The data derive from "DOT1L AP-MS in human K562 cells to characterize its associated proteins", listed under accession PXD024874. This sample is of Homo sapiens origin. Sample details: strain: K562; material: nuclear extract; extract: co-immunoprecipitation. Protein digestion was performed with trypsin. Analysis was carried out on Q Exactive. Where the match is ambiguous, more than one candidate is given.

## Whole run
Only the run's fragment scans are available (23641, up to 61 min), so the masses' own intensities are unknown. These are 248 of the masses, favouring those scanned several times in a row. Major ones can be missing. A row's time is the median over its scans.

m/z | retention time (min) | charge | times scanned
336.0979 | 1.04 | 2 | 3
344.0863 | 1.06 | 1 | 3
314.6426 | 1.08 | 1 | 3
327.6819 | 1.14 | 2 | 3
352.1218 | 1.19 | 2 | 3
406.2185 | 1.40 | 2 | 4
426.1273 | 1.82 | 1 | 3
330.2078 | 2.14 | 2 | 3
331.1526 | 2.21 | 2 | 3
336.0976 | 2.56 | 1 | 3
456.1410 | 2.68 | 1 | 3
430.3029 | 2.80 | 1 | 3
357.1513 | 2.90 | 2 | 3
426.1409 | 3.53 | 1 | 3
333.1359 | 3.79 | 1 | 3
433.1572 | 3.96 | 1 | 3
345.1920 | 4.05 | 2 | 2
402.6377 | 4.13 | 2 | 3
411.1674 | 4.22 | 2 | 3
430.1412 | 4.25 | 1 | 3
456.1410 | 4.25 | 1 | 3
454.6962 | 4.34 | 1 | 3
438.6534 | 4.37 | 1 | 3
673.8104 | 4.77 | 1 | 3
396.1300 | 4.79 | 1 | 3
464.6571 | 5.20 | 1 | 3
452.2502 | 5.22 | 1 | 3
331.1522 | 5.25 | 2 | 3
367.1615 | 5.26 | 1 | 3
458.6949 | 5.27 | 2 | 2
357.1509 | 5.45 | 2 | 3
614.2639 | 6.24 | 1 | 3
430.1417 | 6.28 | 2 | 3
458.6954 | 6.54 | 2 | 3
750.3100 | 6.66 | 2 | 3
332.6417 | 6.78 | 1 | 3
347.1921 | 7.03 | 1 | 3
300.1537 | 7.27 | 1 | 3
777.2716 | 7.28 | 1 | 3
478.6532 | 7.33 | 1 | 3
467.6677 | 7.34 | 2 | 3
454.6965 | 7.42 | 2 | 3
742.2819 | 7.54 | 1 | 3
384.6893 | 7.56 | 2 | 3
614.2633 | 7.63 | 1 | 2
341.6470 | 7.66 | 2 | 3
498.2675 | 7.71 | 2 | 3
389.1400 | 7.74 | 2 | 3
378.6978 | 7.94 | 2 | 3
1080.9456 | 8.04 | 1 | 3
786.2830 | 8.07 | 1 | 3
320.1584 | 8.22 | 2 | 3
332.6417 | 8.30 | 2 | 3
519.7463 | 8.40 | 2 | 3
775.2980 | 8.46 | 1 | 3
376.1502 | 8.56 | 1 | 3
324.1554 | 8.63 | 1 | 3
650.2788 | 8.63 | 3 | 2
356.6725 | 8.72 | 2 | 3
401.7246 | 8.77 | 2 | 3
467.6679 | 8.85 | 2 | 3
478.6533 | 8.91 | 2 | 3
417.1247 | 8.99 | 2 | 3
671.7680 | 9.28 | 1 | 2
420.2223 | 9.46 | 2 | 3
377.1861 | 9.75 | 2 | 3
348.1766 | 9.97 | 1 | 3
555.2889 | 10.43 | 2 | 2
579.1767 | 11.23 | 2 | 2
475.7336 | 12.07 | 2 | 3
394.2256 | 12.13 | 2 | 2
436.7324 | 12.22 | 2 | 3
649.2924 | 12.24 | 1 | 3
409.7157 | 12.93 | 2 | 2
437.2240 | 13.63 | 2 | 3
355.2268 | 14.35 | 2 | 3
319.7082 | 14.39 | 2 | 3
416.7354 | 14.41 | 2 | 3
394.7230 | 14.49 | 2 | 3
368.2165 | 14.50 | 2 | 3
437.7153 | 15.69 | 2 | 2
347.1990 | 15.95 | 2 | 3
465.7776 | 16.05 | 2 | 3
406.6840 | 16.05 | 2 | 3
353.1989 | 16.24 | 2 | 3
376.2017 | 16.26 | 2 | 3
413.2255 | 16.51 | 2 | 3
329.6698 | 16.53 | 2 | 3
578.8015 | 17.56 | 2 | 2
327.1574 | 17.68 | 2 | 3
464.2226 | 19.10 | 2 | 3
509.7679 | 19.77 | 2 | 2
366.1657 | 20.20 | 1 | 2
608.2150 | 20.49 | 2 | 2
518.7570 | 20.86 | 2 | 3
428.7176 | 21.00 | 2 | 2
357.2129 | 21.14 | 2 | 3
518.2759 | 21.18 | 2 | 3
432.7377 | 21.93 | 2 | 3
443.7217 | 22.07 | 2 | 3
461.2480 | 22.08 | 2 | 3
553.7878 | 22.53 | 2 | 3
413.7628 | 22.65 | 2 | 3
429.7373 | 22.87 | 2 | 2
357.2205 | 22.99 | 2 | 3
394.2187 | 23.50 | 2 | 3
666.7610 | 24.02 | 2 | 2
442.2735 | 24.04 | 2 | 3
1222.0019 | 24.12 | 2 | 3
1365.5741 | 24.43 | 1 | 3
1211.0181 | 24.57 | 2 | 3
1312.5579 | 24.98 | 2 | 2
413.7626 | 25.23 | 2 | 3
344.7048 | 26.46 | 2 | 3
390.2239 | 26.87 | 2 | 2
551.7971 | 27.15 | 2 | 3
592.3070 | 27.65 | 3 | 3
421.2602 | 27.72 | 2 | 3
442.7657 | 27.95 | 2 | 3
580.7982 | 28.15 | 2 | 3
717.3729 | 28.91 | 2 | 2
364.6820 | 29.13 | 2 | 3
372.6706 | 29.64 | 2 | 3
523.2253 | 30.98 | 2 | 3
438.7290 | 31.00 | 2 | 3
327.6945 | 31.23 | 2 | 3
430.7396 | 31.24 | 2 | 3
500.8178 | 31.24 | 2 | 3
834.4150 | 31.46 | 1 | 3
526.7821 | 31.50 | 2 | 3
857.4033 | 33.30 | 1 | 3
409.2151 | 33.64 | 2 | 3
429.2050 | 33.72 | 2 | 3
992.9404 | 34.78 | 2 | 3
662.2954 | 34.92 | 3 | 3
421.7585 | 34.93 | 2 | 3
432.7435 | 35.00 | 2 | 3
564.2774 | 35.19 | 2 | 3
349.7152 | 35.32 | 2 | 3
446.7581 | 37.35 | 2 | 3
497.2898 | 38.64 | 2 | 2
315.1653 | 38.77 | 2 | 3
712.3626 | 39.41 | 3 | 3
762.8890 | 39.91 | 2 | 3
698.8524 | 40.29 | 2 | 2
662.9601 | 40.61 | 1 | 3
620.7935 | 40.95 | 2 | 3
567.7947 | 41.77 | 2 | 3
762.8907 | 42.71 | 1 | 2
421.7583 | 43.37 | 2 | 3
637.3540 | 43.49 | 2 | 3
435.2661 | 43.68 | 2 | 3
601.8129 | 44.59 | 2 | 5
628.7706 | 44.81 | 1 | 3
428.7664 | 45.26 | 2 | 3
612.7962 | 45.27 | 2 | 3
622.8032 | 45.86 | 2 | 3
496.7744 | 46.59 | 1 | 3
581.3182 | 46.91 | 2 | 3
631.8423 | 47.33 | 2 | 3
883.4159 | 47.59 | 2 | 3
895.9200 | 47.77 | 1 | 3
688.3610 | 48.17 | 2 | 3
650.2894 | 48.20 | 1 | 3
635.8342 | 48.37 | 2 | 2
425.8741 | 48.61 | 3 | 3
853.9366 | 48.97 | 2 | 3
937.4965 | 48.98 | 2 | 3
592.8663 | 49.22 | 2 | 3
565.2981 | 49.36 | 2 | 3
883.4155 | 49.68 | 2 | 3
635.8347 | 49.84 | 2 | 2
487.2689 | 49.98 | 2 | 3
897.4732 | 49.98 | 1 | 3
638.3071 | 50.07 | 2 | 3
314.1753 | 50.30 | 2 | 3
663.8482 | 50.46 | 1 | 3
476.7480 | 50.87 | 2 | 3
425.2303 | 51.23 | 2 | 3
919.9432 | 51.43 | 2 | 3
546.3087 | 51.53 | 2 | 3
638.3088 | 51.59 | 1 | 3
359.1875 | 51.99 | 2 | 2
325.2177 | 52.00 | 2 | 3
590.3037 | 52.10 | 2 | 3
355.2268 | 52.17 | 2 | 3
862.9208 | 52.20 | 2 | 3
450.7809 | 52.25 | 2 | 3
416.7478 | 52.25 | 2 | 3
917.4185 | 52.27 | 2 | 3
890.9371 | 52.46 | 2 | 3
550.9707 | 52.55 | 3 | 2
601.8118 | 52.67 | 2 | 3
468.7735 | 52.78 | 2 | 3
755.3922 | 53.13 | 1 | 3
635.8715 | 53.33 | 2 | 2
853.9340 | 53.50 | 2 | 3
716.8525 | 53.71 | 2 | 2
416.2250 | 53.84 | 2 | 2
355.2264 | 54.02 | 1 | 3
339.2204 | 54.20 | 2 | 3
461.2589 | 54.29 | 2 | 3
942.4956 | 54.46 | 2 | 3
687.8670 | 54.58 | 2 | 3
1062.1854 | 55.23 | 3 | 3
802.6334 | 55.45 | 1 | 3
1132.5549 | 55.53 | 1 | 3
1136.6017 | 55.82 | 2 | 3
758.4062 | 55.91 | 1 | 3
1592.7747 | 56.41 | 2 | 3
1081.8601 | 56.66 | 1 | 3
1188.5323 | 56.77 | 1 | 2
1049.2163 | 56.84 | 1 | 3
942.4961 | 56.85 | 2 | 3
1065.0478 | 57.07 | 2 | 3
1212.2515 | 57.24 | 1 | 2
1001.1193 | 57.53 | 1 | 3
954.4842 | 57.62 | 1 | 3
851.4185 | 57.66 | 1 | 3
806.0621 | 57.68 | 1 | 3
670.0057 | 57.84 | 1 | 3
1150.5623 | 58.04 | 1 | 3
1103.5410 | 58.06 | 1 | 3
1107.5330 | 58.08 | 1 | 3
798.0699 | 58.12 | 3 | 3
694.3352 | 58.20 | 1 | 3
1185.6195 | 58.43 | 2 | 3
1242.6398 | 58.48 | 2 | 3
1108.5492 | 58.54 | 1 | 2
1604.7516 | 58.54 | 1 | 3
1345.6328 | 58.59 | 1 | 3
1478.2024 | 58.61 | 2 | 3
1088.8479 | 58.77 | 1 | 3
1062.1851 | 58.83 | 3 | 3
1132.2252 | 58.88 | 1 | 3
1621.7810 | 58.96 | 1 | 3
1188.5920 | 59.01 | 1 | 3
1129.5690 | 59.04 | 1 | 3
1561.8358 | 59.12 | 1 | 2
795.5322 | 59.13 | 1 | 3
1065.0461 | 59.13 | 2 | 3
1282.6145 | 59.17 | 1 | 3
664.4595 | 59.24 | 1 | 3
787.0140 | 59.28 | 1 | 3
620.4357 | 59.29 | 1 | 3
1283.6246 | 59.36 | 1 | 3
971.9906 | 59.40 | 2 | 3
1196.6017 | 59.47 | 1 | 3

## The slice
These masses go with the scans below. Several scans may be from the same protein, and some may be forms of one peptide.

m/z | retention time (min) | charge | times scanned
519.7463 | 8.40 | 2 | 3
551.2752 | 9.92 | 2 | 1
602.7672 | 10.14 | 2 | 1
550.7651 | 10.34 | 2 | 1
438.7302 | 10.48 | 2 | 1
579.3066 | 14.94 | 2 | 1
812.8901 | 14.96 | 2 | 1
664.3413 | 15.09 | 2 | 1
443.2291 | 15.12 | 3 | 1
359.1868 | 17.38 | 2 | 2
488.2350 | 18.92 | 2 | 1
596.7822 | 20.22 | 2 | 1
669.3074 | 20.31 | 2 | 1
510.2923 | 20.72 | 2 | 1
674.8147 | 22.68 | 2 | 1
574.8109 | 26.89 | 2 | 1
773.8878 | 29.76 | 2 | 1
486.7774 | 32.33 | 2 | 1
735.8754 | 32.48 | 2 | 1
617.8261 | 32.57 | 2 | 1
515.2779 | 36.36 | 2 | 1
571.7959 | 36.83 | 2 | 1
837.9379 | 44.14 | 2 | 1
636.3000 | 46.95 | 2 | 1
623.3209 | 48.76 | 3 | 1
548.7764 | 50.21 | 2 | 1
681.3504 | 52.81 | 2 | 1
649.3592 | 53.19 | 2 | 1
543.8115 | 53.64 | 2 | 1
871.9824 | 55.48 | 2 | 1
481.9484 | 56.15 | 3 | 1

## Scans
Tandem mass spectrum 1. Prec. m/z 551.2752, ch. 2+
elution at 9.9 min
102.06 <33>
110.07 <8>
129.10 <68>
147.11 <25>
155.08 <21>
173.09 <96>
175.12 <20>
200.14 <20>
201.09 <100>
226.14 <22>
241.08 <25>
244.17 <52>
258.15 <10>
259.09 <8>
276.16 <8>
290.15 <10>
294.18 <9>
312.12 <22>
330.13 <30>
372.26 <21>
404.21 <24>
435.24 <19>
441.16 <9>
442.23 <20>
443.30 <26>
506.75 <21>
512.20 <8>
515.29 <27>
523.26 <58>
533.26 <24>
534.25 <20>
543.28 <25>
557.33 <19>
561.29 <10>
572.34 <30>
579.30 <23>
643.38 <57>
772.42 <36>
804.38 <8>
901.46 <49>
Ion assignments:
102.06 immonium E
129.10 y1-H2O
147.11 y1
173.09 a2
200.14 internal AK
201.09 b2
241.08 internal EE-H2O
244.17 y2
259.09 internal EE
312.12 b3-H2O
330.13 b3
372.26 y3
441.16 b4-H2O
442.23 y8-H2O²⁺
443.30 y4
506.75 y9-H2O²⁺
512.20 b5-H2O
572.34 y5
643.38 y6
772.42 y7
901.46 y8
Best match: AEEEAEAKPK, firm
Protein: Probable ATP-dependent RNA helicase DDX23 (DDX23, Q9BUQ8)

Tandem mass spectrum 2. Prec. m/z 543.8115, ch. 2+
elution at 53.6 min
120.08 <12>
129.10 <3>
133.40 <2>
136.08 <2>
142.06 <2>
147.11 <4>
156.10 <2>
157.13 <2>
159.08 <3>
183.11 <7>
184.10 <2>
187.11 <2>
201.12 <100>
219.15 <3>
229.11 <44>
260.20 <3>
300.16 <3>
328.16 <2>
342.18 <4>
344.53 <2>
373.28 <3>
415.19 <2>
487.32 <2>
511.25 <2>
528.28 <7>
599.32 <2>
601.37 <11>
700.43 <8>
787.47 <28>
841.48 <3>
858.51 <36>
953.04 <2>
Ion assignments:
129.10 y1-H2O
147.11 y1
159.08 internal AS
187.11 internal SV
201.12 a2
260.20 y2
300.16 b3
328.16 internal VNN
342.18 internal NNL
373.28 y3
415.19 internal SVNN
487.32 y4
601.37 y5
700.43 y6
787.47 y7
841.48 y8-NH3
858.51 y8
Best match: DLASVNNLLK, firm
Protein: Spectrin alpha chain, non-erythrocytic 1 (SPTAN1, Q13813)

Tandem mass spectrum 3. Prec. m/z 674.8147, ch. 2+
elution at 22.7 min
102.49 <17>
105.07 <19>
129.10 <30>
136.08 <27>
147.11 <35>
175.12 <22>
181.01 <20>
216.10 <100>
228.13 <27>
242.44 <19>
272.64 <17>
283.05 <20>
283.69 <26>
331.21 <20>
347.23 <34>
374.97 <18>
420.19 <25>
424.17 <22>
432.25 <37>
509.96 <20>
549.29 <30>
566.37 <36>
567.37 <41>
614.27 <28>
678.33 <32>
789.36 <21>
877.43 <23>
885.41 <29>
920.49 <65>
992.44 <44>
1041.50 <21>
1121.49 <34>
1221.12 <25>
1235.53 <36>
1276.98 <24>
Ion assignments:
129.10 y1-H2O
147.11 y1
228.13 b2
347.23 y3
549.29 y5
678.33 y6
789.36 y7-NH3
877.43 y8
992.44 y9
1121.49 y10
1235.53 y11
Best match: INEDAQESDSLK, firm
Protein: RecQ-like DNA helicase BLM (BLM, P54132)

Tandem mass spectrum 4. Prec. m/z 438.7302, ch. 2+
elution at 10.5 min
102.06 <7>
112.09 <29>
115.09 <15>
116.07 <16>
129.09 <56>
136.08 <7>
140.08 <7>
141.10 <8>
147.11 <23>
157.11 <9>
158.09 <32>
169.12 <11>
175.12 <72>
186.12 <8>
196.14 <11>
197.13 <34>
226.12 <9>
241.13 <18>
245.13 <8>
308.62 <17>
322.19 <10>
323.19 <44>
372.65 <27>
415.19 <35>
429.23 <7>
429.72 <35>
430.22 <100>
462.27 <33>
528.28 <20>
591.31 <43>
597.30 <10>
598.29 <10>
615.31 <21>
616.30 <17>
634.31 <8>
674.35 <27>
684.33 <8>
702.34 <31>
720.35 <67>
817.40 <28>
Ion assignments:
102.06 immonium E
112.09 immonium R-NH3
157.11 y1-H2O
158.09 y1-NH3
175.12 y1
245.13 y2-NH3
415.19 b3
429.72 precursor-H2O²⁺
430.22 precursor-NH3²⁺
462.27 y4
528.28 b4
591.31 y5
597.30 b5-H2O
615.31 b5
674.35 a6
684.33 b6-H2O
702.34 b6
720.35 y6
Best match: REELSSR, firm

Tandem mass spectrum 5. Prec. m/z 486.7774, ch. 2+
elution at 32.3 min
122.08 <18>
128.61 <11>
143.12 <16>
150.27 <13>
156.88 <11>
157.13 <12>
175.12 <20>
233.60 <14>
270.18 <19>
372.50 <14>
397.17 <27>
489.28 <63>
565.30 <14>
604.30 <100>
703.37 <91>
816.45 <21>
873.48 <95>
Ion assignments:
175.12 y1
270.18 b3
489.28 y4
604.30 y5
703.37 y6
873.48 y8
Best match: VGLVDNTVR, firm
Protein: Splicing factor 3B subunit 3 (SF3B3, Q15393)

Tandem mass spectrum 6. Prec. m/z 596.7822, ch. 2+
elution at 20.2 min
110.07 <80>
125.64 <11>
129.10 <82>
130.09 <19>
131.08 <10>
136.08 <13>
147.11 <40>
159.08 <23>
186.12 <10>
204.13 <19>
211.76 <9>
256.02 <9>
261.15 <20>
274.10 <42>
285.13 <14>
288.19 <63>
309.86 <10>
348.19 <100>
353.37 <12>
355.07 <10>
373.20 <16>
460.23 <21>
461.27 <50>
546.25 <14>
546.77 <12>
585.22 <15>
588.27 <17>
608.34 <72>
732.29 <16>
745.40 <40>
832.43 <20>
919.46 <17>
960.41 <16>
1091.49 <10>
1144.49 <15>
Ion assignments:
110.07 immonium H
129.10 y1-H2O
130.09 y1-NH3
131.08 a2
147.11 y1
159.08 b2
186.12 y2-H2O
204.13 y2
261.15 y3
274.10 b3
285.13 internal HF
348.19 y4
373.20 y7²⁺
460.23 y9²⁺
461.27 y5
546.25 y11²⁺
585.22 b6
588.27 precursor-NH3²⁺
608.34 y6
732.29 b7
745.40 y7
832.43 y8
919.46 y9
Best match: TGDSSHFISGGK, firm
Protein: WD repeat-containing protein 18 (WDR18, Q9BV38)

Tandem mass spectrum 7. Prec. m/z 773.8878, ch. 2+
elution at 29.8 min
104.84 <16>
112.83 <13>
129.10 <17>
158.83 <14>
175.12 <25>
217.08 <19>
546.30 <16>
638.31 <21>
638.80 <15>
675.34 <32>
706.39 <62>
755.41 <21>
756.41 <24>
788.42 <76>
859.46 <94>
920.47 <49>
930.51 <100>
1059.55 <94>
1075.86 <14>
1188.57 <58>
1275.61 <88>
Ion assignments:
175.12 y1
217.08 internal SE
546.30 y4
638.31 y11²⁺
675.34 y5
788.42 y6
859.46 y7
930.51 y8
1059.55 y9
1188.57 y10
1275.61 y11
Best match: TGISEEAAIEENKR, firm
Protein: Telomere-associated protein RIF1 (RIF1, Q5UIP0)

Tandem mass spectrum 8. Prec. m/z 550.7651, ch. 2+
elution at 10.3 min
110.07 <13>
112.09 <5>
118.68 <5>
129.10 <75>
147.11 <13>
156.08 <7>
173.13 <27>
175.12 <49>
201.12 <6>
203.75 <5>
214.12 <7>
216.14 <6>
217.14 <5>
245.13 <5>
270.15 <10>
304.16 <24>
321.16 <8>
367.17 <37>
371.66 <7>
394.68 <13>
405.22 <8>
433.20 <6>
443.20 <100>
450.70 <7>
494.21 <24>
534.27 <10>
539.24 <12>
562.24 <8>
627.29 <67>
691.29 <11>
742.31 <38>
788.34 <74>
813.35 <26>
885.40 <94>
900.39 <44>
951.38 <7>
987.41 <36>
Ion assignments:
112.09 immonium R-NH3
175.12 y1
216.14 b2
270.15 b5²⁺
304.16 y2
394.68 y6²⁺
433.20 y3
443.20 y7²⁺
562.24 y4
691.29 y5
788.34 y6
885.40 y7
Best match: SKPPEEEER, firm
Protein: Integrator complex subunit 13 (INTS13, Q9NVM9)

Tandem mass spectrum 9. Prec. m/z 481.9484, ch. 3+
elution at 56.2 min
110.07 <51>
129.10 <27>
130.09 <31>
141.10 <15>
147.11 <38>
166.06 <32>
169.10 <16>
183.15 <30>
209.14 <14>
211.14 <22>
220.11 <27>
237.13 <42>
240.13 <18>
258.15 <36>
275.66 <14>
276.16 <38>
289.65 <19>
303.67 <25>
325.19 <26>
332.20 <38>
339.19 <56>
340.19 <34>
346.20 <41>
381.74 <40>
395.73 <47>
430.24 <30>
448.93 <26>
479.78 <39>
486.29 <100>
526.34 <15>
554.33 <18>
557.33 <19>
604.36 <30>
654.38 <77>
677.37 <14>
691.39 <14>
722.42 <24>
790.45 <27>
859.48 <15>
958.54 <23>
Ion assignments: no ion series assigned
Best match: no confident match

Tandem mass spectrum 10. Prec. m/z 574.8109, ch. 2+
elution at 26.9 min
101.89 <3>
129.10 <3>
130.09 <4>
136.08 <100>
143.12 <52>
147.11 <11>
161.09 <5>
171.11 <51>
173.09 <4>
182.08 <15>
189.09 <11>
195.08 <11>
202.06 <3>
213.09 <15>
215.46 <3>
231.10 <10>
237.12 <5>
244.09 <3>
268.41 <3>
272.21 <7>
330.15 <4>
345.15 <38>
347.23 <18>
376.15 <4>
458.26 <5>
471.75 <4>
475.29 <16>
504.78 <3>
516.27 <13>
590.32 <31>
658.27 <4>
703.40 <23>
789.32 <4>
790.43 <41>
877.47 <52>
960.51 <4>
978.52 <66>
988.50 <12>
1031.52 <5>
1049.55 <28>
Ion assignments:
129.10 y1-H2O
130.09 y1-NH3
143.12 a2
147.11 y1
161.09 internal TS-CO
173.09 internal AT
189.09 internal TS
244.09 internal DQ
347.23 y3
458.26 y4-NH3
475.29 y4
516.27 y10-H2O²⁺
590.32 y5
703.40 y6
790.43 y7
877.47 y8
960.51 y9-H2O
978.52 y9
1049.55 y10
Best match: VATSSLDQTVK, firm
Protein: WD repeat-containing protein 18 (WDR18, Q9BV38)

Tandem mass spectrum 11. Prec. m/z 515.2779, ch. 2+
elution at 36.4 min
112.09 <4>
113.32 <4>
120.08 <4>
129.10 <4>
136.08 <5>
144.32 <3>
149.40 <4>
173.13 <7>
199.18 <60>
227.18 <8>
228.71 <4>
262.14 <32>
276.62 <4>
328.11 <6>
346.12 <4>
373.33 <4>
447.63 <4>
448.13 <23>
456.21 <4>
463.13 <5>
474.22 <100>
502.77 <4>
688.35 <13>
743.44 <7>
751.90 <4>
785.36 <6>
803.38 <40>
Ion assignments:
129.10 y1-H2O
199.18 a2
227.18 b2
262.14 y2
328.11 internal PDD
456.21 y4-H2O
474.22 y4
688.35 y6
785.36 y7-H2O
803.38 y7
Best match: LIDTIPDDK, firm
Protein: RecQ-like DNA helicase BLM (BLM, P54132)

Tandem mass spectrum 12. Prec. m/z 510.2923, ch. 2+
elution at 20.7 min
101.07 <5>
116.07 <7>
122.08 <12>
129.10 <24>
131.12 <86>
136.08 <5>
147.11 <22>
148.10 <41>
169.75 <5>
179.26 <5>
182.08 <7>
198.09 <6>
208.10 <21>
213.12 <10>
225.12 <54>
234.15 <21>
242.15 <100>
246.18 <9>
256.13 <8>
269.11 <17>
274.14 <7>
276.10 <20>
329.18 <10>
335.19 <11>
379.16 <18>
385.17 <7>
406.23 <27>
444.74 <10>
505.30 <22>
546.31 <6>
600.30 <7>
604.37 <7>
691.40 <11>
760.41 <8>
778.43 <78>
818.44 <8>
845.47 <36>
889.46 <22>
Ion assignments:
101.07 immonium Q
129.10 y1-H2O
147.11 y1
225.12 b2-NH3
234.15 y2
242.15 b2
256.13 internal SSV-H2O
274.14 internal SSV
329.18 b3
335.19 y3
406.23 y4
444.74 y9-H2O²⁺
505.30 y5
604.37 y6
691.40 y7
760.41 y8-H2O
778.43 y8
889.46 y9-NH3
Best match: LQSSVVATSK, firm
Protein: Pinin (PNN, Q9H307)

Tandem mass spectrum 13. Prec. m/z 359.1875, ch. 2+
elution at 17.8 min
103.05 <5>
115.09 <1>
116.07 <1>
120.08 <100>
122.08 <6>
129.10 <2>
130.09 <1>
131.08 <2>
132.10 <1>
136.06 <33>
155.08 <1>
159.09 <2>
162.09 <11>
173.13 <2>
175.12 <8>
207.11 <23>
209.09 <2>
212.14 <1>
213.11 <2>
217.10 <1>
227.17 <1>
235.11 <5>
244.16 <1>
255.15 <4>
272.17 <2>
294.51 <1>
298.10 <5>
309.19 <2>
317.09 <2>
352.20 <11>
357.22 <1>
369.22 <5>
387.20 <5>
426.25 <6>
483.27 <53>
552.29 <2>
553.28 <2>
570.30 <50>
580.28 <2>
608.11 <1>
Ion assignments:
120.08 immonium F
155.08 internal GP
175.12 y1
207.11 a2
217.10 b2-H2O
235.11 b2
255.15 y2-NH3
272.17 y2
352.20 y3-NH3
369.22 y3
426.25 y4
483.27 y5
552.29 y6-H2O
553.28 y6-NH3
570.30 y6
Best match: FSGGPPR, firm
Protein: DNA topoisomerase 3-alpha (TOP3A, Q13472)

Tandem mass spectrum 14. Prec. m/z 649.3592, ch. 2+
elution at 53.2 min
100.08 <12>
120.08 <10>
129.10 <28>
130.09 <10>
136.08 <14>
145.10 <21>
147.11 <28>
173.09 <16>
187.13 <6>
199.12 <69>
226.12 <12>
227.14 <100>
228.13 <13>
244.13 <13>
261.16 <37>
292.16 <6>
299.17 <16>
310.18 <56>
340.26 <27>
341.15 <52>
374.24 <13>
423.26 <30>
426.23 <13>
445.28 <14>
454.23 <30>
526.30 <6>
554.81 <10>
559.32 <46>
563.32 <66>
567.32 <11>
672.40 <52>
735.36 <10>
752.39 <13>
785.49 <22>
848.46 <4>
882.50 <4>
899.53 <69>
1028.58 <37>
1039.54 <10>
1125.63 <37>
Ion assignments:
129.10 y1-H2O
130.09 y1-NH3
145.10 a2
147.11 y1
173.09 b2
244.13 y2-NH3
261.16 y2
299.17 internal INA
374.24 y3
445.28 y4
454.23 internal PENL
554.81 y10-NH3²⁺
559.32 y5
563.32 y10²⁺
567.32 internal PENLI
672.40 y6
785.49 y7
882.50 y8-NH3
899.53 y8
1028.58 y9
1125.63 y10
Best match: ATPENLINALNK, firm
Protein: THO complex subunit 1 (THOC1, Q96FV9)

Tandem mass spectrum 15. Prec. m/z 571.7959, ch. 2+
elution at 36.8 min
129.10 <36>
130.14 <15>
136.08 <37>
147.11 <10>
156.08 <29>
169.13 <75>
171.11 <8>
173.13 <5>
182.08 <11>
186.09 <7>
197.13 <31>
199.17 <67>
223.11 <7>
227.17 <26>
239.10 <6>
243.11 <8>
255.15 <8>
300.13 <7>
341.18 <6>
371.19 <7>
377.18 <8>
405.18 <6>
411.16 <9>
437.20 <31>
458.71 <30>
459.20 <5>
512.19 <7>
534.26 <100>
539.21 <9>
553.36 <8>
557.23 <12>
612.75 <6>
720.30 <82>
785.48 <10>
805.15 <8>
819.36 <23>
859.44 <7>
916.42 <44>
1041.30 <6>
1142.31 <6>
Ion assignments:
136.08 immonium Y
156.08 y1
227.17 b2
243.11 y2
300.13 y3
411.16 y4-NH3
458.71 y8²⁺
539.21 y5-H2O
557.23 y5
720.30 y6
819.36 y7
916.42 y8
Best match: ILPVYEQGSH, firm
Protein: DNA topoisomerase 3-alpha (TOP3A, Q13472)

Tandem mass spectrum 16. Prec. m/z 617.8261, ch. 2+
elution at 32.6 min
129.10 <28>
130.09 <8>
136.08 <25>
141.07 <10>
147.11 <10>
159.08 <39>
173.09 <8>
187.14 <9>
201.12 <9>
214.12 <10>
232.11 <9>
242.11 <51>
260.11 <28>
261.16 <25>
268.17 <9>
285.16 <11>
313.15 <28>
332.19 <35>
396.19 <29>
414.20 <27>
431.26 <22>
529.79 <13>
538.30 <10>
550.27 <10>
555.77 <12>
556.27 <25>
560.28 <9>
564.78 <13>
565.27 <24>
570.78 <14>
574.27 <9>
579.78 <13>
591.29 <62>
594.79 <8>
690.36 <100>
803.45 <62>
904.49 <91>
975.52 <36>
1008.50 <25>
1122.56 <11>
Ion assignments:
129.10 y1-H2O
130.09 y1-NH3
141.07 b2-H2O
147.11 y1
159.08 b2
173.09 internal TA
242.11 b3-H2O
261.16 y2
285.16 internal VAN
313.15 b4-H2O
332.19 y3
414.20 b5-H2O
431.26 y4
529.79 y10-H2O²⁺
574.27 y5-NH3
591.29 y5
690.36 y6
803.45 y7
904.49 y8
975.52 y9
Best match: TGTATIVC[+57.0215]VANK, firm

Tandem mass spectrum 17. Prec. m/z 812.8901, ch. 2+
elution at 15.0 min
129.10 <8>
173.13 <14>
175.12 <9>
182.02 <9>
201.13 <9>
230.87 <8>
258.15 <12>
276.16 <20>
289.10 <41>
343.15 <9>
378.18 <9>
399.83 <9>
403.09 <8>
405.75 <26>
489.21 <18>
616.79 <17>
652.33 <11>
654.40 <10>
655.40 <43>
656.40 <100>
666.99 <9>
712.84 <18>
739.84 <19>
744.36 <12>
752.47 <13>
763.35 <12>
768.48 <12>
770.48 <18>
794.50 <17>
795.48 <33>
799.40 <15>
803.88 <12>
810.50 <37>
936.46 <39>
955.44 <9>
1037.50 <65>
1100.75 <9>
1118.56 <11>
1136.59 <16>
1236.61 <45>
Ion assignments:
129.10 y1-H2O
173.13 a2
201.13 b2
258.15 y2-H2O
276.16 y2
289.10 internal C[+57.0215]Q
343.15 b3-H2O
489.21 b4
616.79 b11-H2O²⁺
652.33 y6-H2O
712.84 y12²⁺
739.84 b13²⁺
763.35 y13²⁺
799.40 y7
803.88 precursor-H2O²⁺
936.46 y8
955.44 b8
1037.50 y9
1118.56 y10-H2O
1136.59 y10
Best match: VTC[+57.0215]QVTHEGHTVEK, firm

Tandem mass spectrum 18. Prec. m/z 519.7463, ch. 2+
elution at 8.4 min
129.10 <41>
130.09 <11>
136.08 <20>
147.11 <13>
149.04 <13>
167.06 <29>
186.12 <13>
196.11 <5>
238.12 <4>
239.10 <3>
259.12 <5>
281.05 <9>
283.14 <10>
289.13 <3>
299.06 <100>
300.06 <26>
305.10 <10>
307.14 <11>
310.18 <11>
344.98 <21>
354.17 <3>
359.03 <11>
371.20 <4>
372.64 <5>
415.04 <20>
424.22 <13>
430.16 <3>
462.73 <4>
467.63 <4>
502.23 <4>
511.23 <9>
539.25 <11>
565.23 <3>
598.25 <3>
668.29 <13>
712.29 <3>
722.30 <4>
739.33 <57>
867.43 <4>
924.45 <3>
Ion assignments:
129.10 y1-H2O
130.09 y1-NH3
136.08 immonium Y
147.11 y1
283.14 b3-NH3
310.18 y2
354.17 b4-NH3
371.20 b4
424.22 y3
430.16 internal AEDN
462.73 y8²⁺
511.23 precursor-NH3²⁺
539.25 y4
598.25 b6-NH3
668.29 y5
712.29 b7-NH3
722.30 y6-NH3
739.33 y6
867.43 y7
924.45 y8
Best match: NGKAEDNYK, firm

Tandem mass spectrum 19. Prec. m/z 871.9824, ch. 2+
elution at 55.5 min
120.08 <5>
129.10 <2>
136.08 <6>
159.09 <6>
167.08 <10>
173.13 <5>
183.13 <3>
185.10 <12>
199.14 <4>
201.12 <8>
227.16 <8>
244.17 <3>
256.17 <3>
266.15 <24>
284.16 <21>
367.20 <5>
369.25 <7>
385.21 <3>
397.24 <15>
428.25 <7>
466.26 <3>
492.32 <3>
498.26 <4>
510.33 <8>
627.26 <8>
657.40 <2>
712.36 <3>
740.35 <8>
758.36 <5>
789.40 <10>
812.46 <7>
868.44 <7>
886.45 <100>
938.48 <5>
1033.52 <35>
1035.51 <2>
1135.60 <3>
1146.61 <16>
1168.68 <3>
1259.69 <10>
Ion assignments:
120.08 immonium F
129.10 y1-H2O
173.13 a2
201.12 b2
266.15 internal PSV-H2O
284.16 internal PSV
367.20 b4-H2O
385.21 b4
397.24 internal PSVI
466.26 b5-H2O
510.33 internal PSVIL
627.26 internal PPSSEE
657.40 internal PSVILF
789.40 y7
868.44 y8-H2O
886.45 y8
1033.52 y9
1146.61 y10
1259.69 y11
Best match: VTPSVILFPPSSEELK, good

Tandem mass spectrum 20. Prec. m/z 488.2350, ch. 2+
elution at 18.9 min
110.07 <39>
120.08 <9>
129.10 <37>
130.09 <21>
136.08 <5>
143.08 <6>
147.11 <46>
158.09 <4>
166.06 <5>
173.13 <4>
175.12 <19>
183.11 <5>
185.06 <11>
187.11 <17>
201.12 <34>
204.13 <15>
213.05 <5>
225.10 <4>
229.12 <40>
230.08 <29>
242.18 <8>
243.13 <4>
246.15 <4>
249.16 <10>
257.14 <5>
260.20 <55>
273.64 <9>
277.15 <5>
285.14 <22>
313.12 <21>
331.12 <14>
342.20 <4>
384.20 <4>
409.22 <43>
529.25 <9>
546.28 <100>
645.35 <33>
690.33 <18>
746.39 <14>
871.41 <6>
Ion assignments:
110.07 immonium H
120.08 immonium F
158.09 y1-NH3
173.13 internal TV-CO
175.12 y1
183.11 internal TV-H2O
201.12 internal TV
213.05 b2-NH3
225.10 internal HS
230.08 b2
273.64 y4²⁺
313.12 b3-H2O
331.12 b3
409.22 y3
529.25 y4-NH3
546.28 y4
645.35 y5
746.39 y6
Best match: DNTVHSFR, firm
Protein: Probable ATP-dependent RNA helicase DDX52 (DDX52, Q9Y2R4)

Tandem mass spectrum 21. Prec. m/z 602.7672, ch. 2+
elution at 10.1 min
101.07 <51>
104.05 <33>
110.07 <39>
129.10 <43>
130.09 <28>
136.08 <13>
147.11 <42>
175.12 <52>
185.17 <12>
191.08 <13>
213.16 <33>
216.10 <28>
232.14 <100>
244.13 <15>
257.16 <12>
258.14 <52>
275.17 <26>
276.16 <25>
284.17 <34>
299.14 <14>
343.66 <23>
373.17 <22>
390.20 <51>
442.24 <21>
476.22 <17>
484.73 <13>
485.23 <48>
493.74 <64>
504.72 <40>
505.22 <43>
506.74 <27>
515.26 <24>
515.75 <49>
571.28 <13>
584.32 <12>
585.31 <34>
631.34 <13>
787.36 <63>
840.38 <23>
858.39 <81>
Ion assignments:
101.07 immonium Q
104.05 immonium M
110.07 immonium H
129.10 y1-H2O
130.09 y1-NH3
147.11 y1
191.08 a2
284.17 y2
442.24 y4
484.73 y9-H2O²⁺
571.28 y5
787.36 y7
840.38 y8-H2O
Best match: MSQASEESAHK, firm
Protein: Zinc finger and BTB domain-containing protein 21 (ZBTB21, Q9ULJ3)

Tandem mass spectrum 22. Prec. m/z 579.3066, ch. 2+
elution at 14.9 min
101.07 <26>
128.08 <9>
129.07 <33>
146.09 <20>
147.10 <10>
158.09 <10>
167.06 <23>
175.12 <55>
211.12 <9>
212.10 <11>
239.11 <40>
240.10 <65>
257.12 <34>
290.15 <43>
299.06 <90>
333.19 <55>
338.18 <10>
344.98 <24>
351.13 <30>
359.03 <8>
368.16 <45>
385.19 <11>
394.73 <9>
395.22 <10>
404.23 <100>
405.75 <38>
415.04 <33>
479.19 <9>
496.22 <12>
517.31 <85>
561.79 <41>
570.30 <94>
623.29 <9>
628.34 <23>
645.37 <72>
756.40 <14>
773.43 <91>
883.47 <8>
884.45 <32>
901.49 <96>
Ion assignments:
101.07 a1
158.09 y1-NH3
175.12 y1
239.11 b2-H2O
240.10 b2-NH3
257.12 b2
333.19 y3
368.16 b3-NH3
385.19 b3
404.23 y4
496.22 b4-NH3
517.31 y5
570.30 precursor-H2O²⁺
623.29 b5-H2O
628.34 y6-NH3
645.37 y6
756.40 y7-NH3
773.43 y7
883.47 y8-H2O
884.45 y8-NH3
901.49 y8
Best match: QQQQQLASAR, firm
Protein: Chromatin target of PRMT1 protein (CHTOP, Q9Y3Y2)

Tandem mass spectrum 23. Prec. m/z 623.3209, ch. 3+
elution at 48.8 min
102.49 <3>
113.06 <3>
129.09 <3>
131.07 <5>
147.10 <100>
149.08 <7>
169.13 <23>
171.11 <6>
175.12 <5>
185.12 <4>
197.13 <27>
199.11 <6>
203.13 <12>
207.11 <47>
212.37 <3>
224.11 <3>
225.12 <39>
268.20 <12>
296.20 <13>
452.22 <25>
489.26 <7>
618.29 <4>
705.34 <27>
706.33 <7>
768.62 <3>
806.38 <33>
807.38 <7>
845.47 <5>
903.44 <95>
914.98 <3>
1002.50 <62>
Ion assignments:
169.13 internal VP-CO
171.11 internal PT-CO
175.12 y1
197.13 internal VP
199.11 internal PT
452.22 y7²⁺
489.26 y3
618.29 y4
705.34 y5
806.38 y6
903.44 y7
1002.50 y8
Best match: FLYNKLSVPTSEWQR, good

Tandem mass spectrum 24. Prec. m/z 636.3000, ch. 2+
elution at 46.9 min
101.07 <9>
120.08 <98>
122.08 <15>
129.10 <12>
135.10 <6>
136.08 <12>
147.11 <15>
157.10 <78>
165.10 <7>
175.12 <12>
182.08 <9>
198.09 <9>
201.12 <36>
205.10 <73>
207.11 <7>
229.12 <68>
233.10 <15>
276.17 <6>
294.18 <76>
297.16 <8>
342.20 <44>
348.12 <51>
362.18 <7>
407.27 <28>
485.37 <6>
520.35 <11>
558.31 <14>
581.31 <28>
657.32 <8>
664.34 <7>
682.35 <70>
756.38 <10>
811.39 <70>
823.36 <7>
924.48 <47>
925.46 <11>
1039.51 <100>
Ion assignments:
120.08 immonium F
175.12 y1
201.12 internal DL-CO
205.10 a2
229.12 internal DL
233.10 b2
276.17 y2
348.12 b3
581.31 y5
664.34 y6-H2O
682.35 y6
811.39 y7
924.48 y8
1039.51 y9
Best match: TMDLETGTFTR, firm
Protein: THO complex subunit 6 (THOC6, Q86W42)

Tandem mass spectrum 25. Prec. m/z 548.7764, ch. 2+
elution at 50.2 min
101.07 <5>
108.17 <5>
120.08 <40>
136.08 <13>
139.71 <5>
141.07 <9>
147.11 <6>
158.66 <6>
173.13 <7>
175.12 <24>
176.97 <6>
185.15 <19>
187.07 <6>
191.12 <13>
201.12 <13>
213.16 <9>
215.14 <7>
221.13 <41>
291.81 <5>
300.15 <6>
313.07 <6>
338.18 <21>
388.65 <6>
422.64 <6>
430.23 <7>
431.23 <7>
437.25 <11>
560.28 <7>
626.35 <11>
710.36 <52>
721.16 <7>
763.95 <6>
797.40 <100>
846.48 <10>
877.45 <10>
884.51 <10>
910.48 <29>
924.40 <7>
Ion assignments:
136.08 immonium Y
173.13 internal LS-CO
175.12 y1
187.07 b2
201.12 internal LS
213.16 internal LV
300.15 b3
338.18 y2
437.25 y3
710.36 y5
797.40 y6
910.48 y7
Best match: ADLSC[+57.0215]LVYR, firm
Protein: Enhancer of rudimentary homolog (ERH, P84090)

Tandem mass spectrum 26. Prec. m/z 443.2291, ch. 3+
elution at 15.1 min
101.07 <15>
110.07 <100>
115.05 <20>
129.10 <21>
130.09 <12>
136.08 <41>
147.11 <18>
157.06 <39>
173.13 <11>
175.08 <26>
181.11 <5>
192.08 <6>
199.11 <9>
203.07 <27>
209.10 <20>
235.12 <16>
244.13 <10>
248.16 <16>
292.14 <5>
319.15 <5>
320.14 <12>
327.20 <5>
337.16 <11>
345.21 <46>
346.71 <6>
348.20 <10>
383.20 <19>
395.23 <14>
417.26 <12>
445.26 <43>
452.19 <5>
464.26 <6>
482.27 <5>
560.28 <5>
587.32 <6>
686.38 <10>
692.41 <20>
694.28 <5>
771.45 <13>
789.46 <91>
Ion assignments:
101.07 immonium Q
110.07 immonium H
130.09 y1-NH3
147.11 y1
181.11 internal AH-CO
199.11 internal PT
203.07 b2
209.10 internal AH
235.12 internal HP
248.16 y2
327.20 y3-H2O
337.16 internal QAH
345.21 y3
346.71 y6²⁺
348.20 internal PIH
395.23 y7²⁺
445.26 internal HPPI
452.19 internal DQAH
464.26 y4-H2O
482.27 y4
692.41 y6
771.45 y7-H2O
789.46 y7
Best match: SDQAHPPIHPTK, firm
Protein: DNA topoisomerase 3-alpha (TOP3A, Q13472)

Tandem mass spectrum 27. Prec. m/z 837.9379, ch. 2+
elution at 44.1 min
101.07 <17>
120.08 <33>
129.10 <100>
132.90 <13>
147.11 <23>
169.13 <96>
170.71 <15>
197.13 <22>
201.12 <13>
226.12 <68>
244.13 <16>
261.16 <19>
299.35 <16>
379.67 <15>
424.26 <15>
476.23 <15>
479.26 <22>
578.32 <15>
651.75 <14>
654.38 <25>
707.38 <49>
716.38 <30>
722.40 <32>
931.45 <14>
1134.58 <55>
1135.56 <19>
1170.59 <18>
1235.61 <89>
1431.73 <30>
Ion assignments:
101.07 immonium Q
120.08 immonium F
129.10 y1-H2O
147.11 y1
169.13 internal PV-CO
197.13 internal PV
201.12 internal VT
226.12 b2-H2O
244.13 b2
261.16 y2
479.26 y4
578.32 y5
707.38 y6
716.38 y13²⁺
1134.58 y10
1235.61 y11
1431.73 y13
Best match: DKPVTGEQIEVFANK, firm
Protein: THO complex subunit 1 (THOC1, Q96FV9)

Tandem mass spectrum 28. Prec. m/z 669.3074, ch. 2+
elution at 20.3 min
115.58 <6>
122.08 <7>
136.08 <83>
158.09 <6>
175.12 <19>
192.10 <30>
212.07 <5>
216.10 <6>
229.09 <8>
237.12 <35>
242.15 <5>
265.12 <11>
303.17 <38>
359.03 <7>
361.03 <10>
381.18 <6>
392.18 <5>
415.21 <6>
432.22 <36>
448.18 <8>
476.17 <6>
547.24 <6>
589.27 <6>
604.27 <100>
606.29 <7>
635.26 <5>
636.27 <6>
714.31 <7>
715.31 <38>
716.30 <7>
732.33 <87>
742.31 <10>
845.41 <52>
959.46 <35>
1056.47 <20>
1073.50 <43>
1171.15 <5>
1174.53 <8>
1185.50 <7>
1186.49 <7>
Ion assignments:
158.09 y1-NH3
175.12 y1
216.10 internal TN
229.09 internal NN
237.12 a2
242.15 internal LQ
265.12 b2
303.17 y2
432.22 y3
476.17 b4-NH3
547.24 y4
589.27 b5-NH3
604.27 y5
606.29 b5
714.31 y6-H2O
715.31 y6-NH3
732.33 y6
845.41 y7
959.46 y8
1056.47 y9-NH3
1073.50 y9
1174.53 y10
Best match: YTNNLQGDEQR, firm
Protein: DNA topoisomerase 3-alpha (TOP3A, Q13472)

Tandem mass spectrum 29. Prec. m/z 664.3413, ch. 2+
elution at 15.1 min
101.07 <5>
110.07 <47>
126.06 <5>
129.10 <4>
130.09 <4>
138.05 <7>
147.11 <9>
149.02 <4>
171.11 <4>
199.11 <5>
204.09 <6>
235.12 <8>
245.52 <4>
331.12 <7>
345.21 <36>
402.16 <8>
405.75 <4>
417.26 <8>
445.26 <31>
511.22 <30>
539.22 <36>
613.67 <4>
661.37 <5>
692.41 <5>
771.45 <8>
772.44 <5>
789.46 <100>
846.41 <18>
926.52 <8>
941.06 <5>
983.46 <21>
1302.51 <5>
The same neutral mass as scan 26, at another charge and at about the same time. Shared peaks include that scan's y1, y3, y6 and y7.
Ion assignments:
101.07 immonium Q
110.07 immonium H
129.10 y1-H2O
130.09 y1-NH3
147.11 y1
171.11 internal PT-CO
199.11 internal PT
235.12 internal HP
331.12 b3
345.21 y3
402.16 b4
445.26 internal HPPI
511.22 a5
539.22 b5
692.41 y6
771.45 y7-H2O
772.44 y7-NH3
789.46 y7
846.41 b8
926.52 y8
983.46 b9
Best match: SDQAHPPIHPTK, firm
Protein: DNA topoisomerase 3-alpha (TOP3A, Q13472)

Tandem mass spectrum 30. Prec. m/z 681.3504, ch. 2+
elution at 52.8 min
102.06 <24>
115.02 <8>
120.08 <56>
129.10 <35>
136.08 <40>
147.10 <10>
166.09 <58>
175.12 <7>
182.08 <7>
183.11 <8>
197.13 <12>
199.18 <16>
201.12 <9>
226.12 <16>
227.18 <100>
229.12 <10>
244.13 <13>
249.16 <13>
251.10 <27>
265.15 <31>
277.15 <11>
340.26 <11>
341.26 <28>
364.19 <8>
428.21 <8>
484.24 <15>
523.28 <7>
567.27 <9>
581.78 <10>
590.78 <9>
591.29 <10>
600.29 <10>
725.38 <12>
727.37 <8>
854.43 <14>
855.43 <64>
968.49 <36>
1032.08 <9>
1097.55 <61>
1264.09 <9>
Compared with scan 27, this peptide measures about 313.17 Da lighter. Shared peaks include that scan's b2. Moved by the same mass: scan 27's y4 to 166.09 (y1 here), y5 to 265.15 (y2 here).
Ion assignments:
102.06 immonium E
120.08 immonium F
166.09 y1
183.11 internal VT-H2O
197.13 internal PV
201.12 internal VT
226.12 b2-H2O
229.12 internal EV
244.13 b2
265.15 y2
364.19 b7²⁺
428.21 b8²⁺
484.24 internal PVTGE
523.28 b5-H2O
727.37 b7
855.43 b8
968.49 b9
1097.55 b10
Best match: DKPVTGEQIEVF, firm
Protein: THO complex subunit 1 (THOC1, Q96FV9)

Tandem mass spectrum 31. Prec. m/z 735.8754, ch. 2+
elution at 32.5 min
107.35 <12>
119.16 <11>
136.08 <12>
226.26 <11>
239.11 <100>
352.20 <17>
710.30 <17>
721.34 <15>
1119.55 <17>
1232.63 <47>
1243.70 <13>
Ion assignments:
239.11 b2
352.20 b3
1119.55 y10
1232.63 y11
Best match: THITEGIQEDSLK, tentative
Protein: Testis-expressed protein 10 (TEX10, Q9NXF1), if the peptide is right

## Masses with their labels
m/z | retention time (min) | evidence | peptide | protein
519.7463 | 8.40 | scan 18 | NGKAEDNYK | -
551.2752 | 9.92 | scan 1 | AEEEAEAKPK | DDX23
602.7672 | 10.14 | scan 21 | MSQASEESAHK | ZBTB21
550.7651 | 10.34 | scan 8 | SKPPEEEER | INTS13
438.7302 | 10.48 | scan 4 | REELSSR | -
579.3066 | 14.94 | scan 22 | QQQQQLASAR | CHTOP
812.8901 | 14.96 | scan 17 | VTC[+57.0215]QVTHEGHTVEK | -
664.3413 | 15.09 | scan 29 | SDQAHPPIHPTK | TOP3A
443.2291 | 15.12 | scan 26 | SDQAHPPIHPTK | TOP3A
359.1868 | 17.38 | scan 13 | FSGGPPR | TOP3A
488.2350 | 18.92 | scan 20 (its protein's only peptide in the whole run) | DNTVHSFR | DDX52 (rests on one peptide)
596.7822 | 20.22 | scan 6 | TGDSSHFISGGK | WDR18
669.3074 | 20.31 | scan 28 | YTNNLQGDEQR | TOP3A
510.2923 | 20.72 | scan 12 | LQSSVVATSK | PNN
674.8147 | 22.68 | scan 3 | INEDAQESDSLK | BLM
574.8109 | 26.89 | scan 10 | VATSSLDQTVK | WDR18
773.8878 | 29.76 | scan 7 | TGISEEAAIEENKR | RIF1
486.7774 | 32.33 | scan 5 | VGLVDNTVR | SF3B3
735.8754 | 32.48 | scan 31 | THITEGIQEDSLK (uncertain) | TEX10, if the peptide is right
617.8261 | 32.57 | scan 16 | TGTATIVC[+57.0215]VANK | -
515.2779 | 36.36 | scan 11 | LIDTIPDDK | BLM
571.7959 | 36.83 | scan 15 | ILPVYEQGSH | TOP3A
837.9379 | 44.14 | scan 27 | DKPVTGEQIEVFANK | THOC1
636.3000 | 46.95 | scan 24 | TMDLETGTFTR | THOC6
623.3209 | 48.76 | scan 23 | FLYNKLSVPTSEWQR | -
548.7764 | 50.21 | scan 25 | ADLSC[+57.0215]LVYR | ERH
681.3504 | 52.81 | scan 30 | DKPVTGEQIEVF | THOC1
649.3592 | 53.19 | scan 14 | ATPENLINALNK | THOC1
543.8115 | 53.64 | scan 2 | DLASVNNLLK | SPTAN1
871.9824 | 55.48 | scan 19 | VTPSVILFPPSSEELK | -
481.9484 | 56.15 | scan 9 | no label | -

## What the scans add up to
- Scans 3 and 11: 2 peptides of RecQ-like DNA helicase BLM (BLM, P54132). These scans cover residues 248-259 and 382-390 of its 1417 residues.
- Scans 6 and 10: 2 peptides of WD repeat-containing protein 18 (WDR18, Q9BV38). These scans cover residues 130-141 and 189-199 of its 432 residues.
- Scans 13, 15, 26, 28 and 29: 4 peptides of DNA topoisomerase 3-alpha (TOP3A, Q13472). These scans cover residues 410-432, 490-499 and 752-758 of its 1001 residues.
- Scans 14, 27 and 30: 3 peptides of THO complex subunit 1 (THOC1, Q96FV9). These scans cover residues 566-580 and 628-639 of its 657 residues.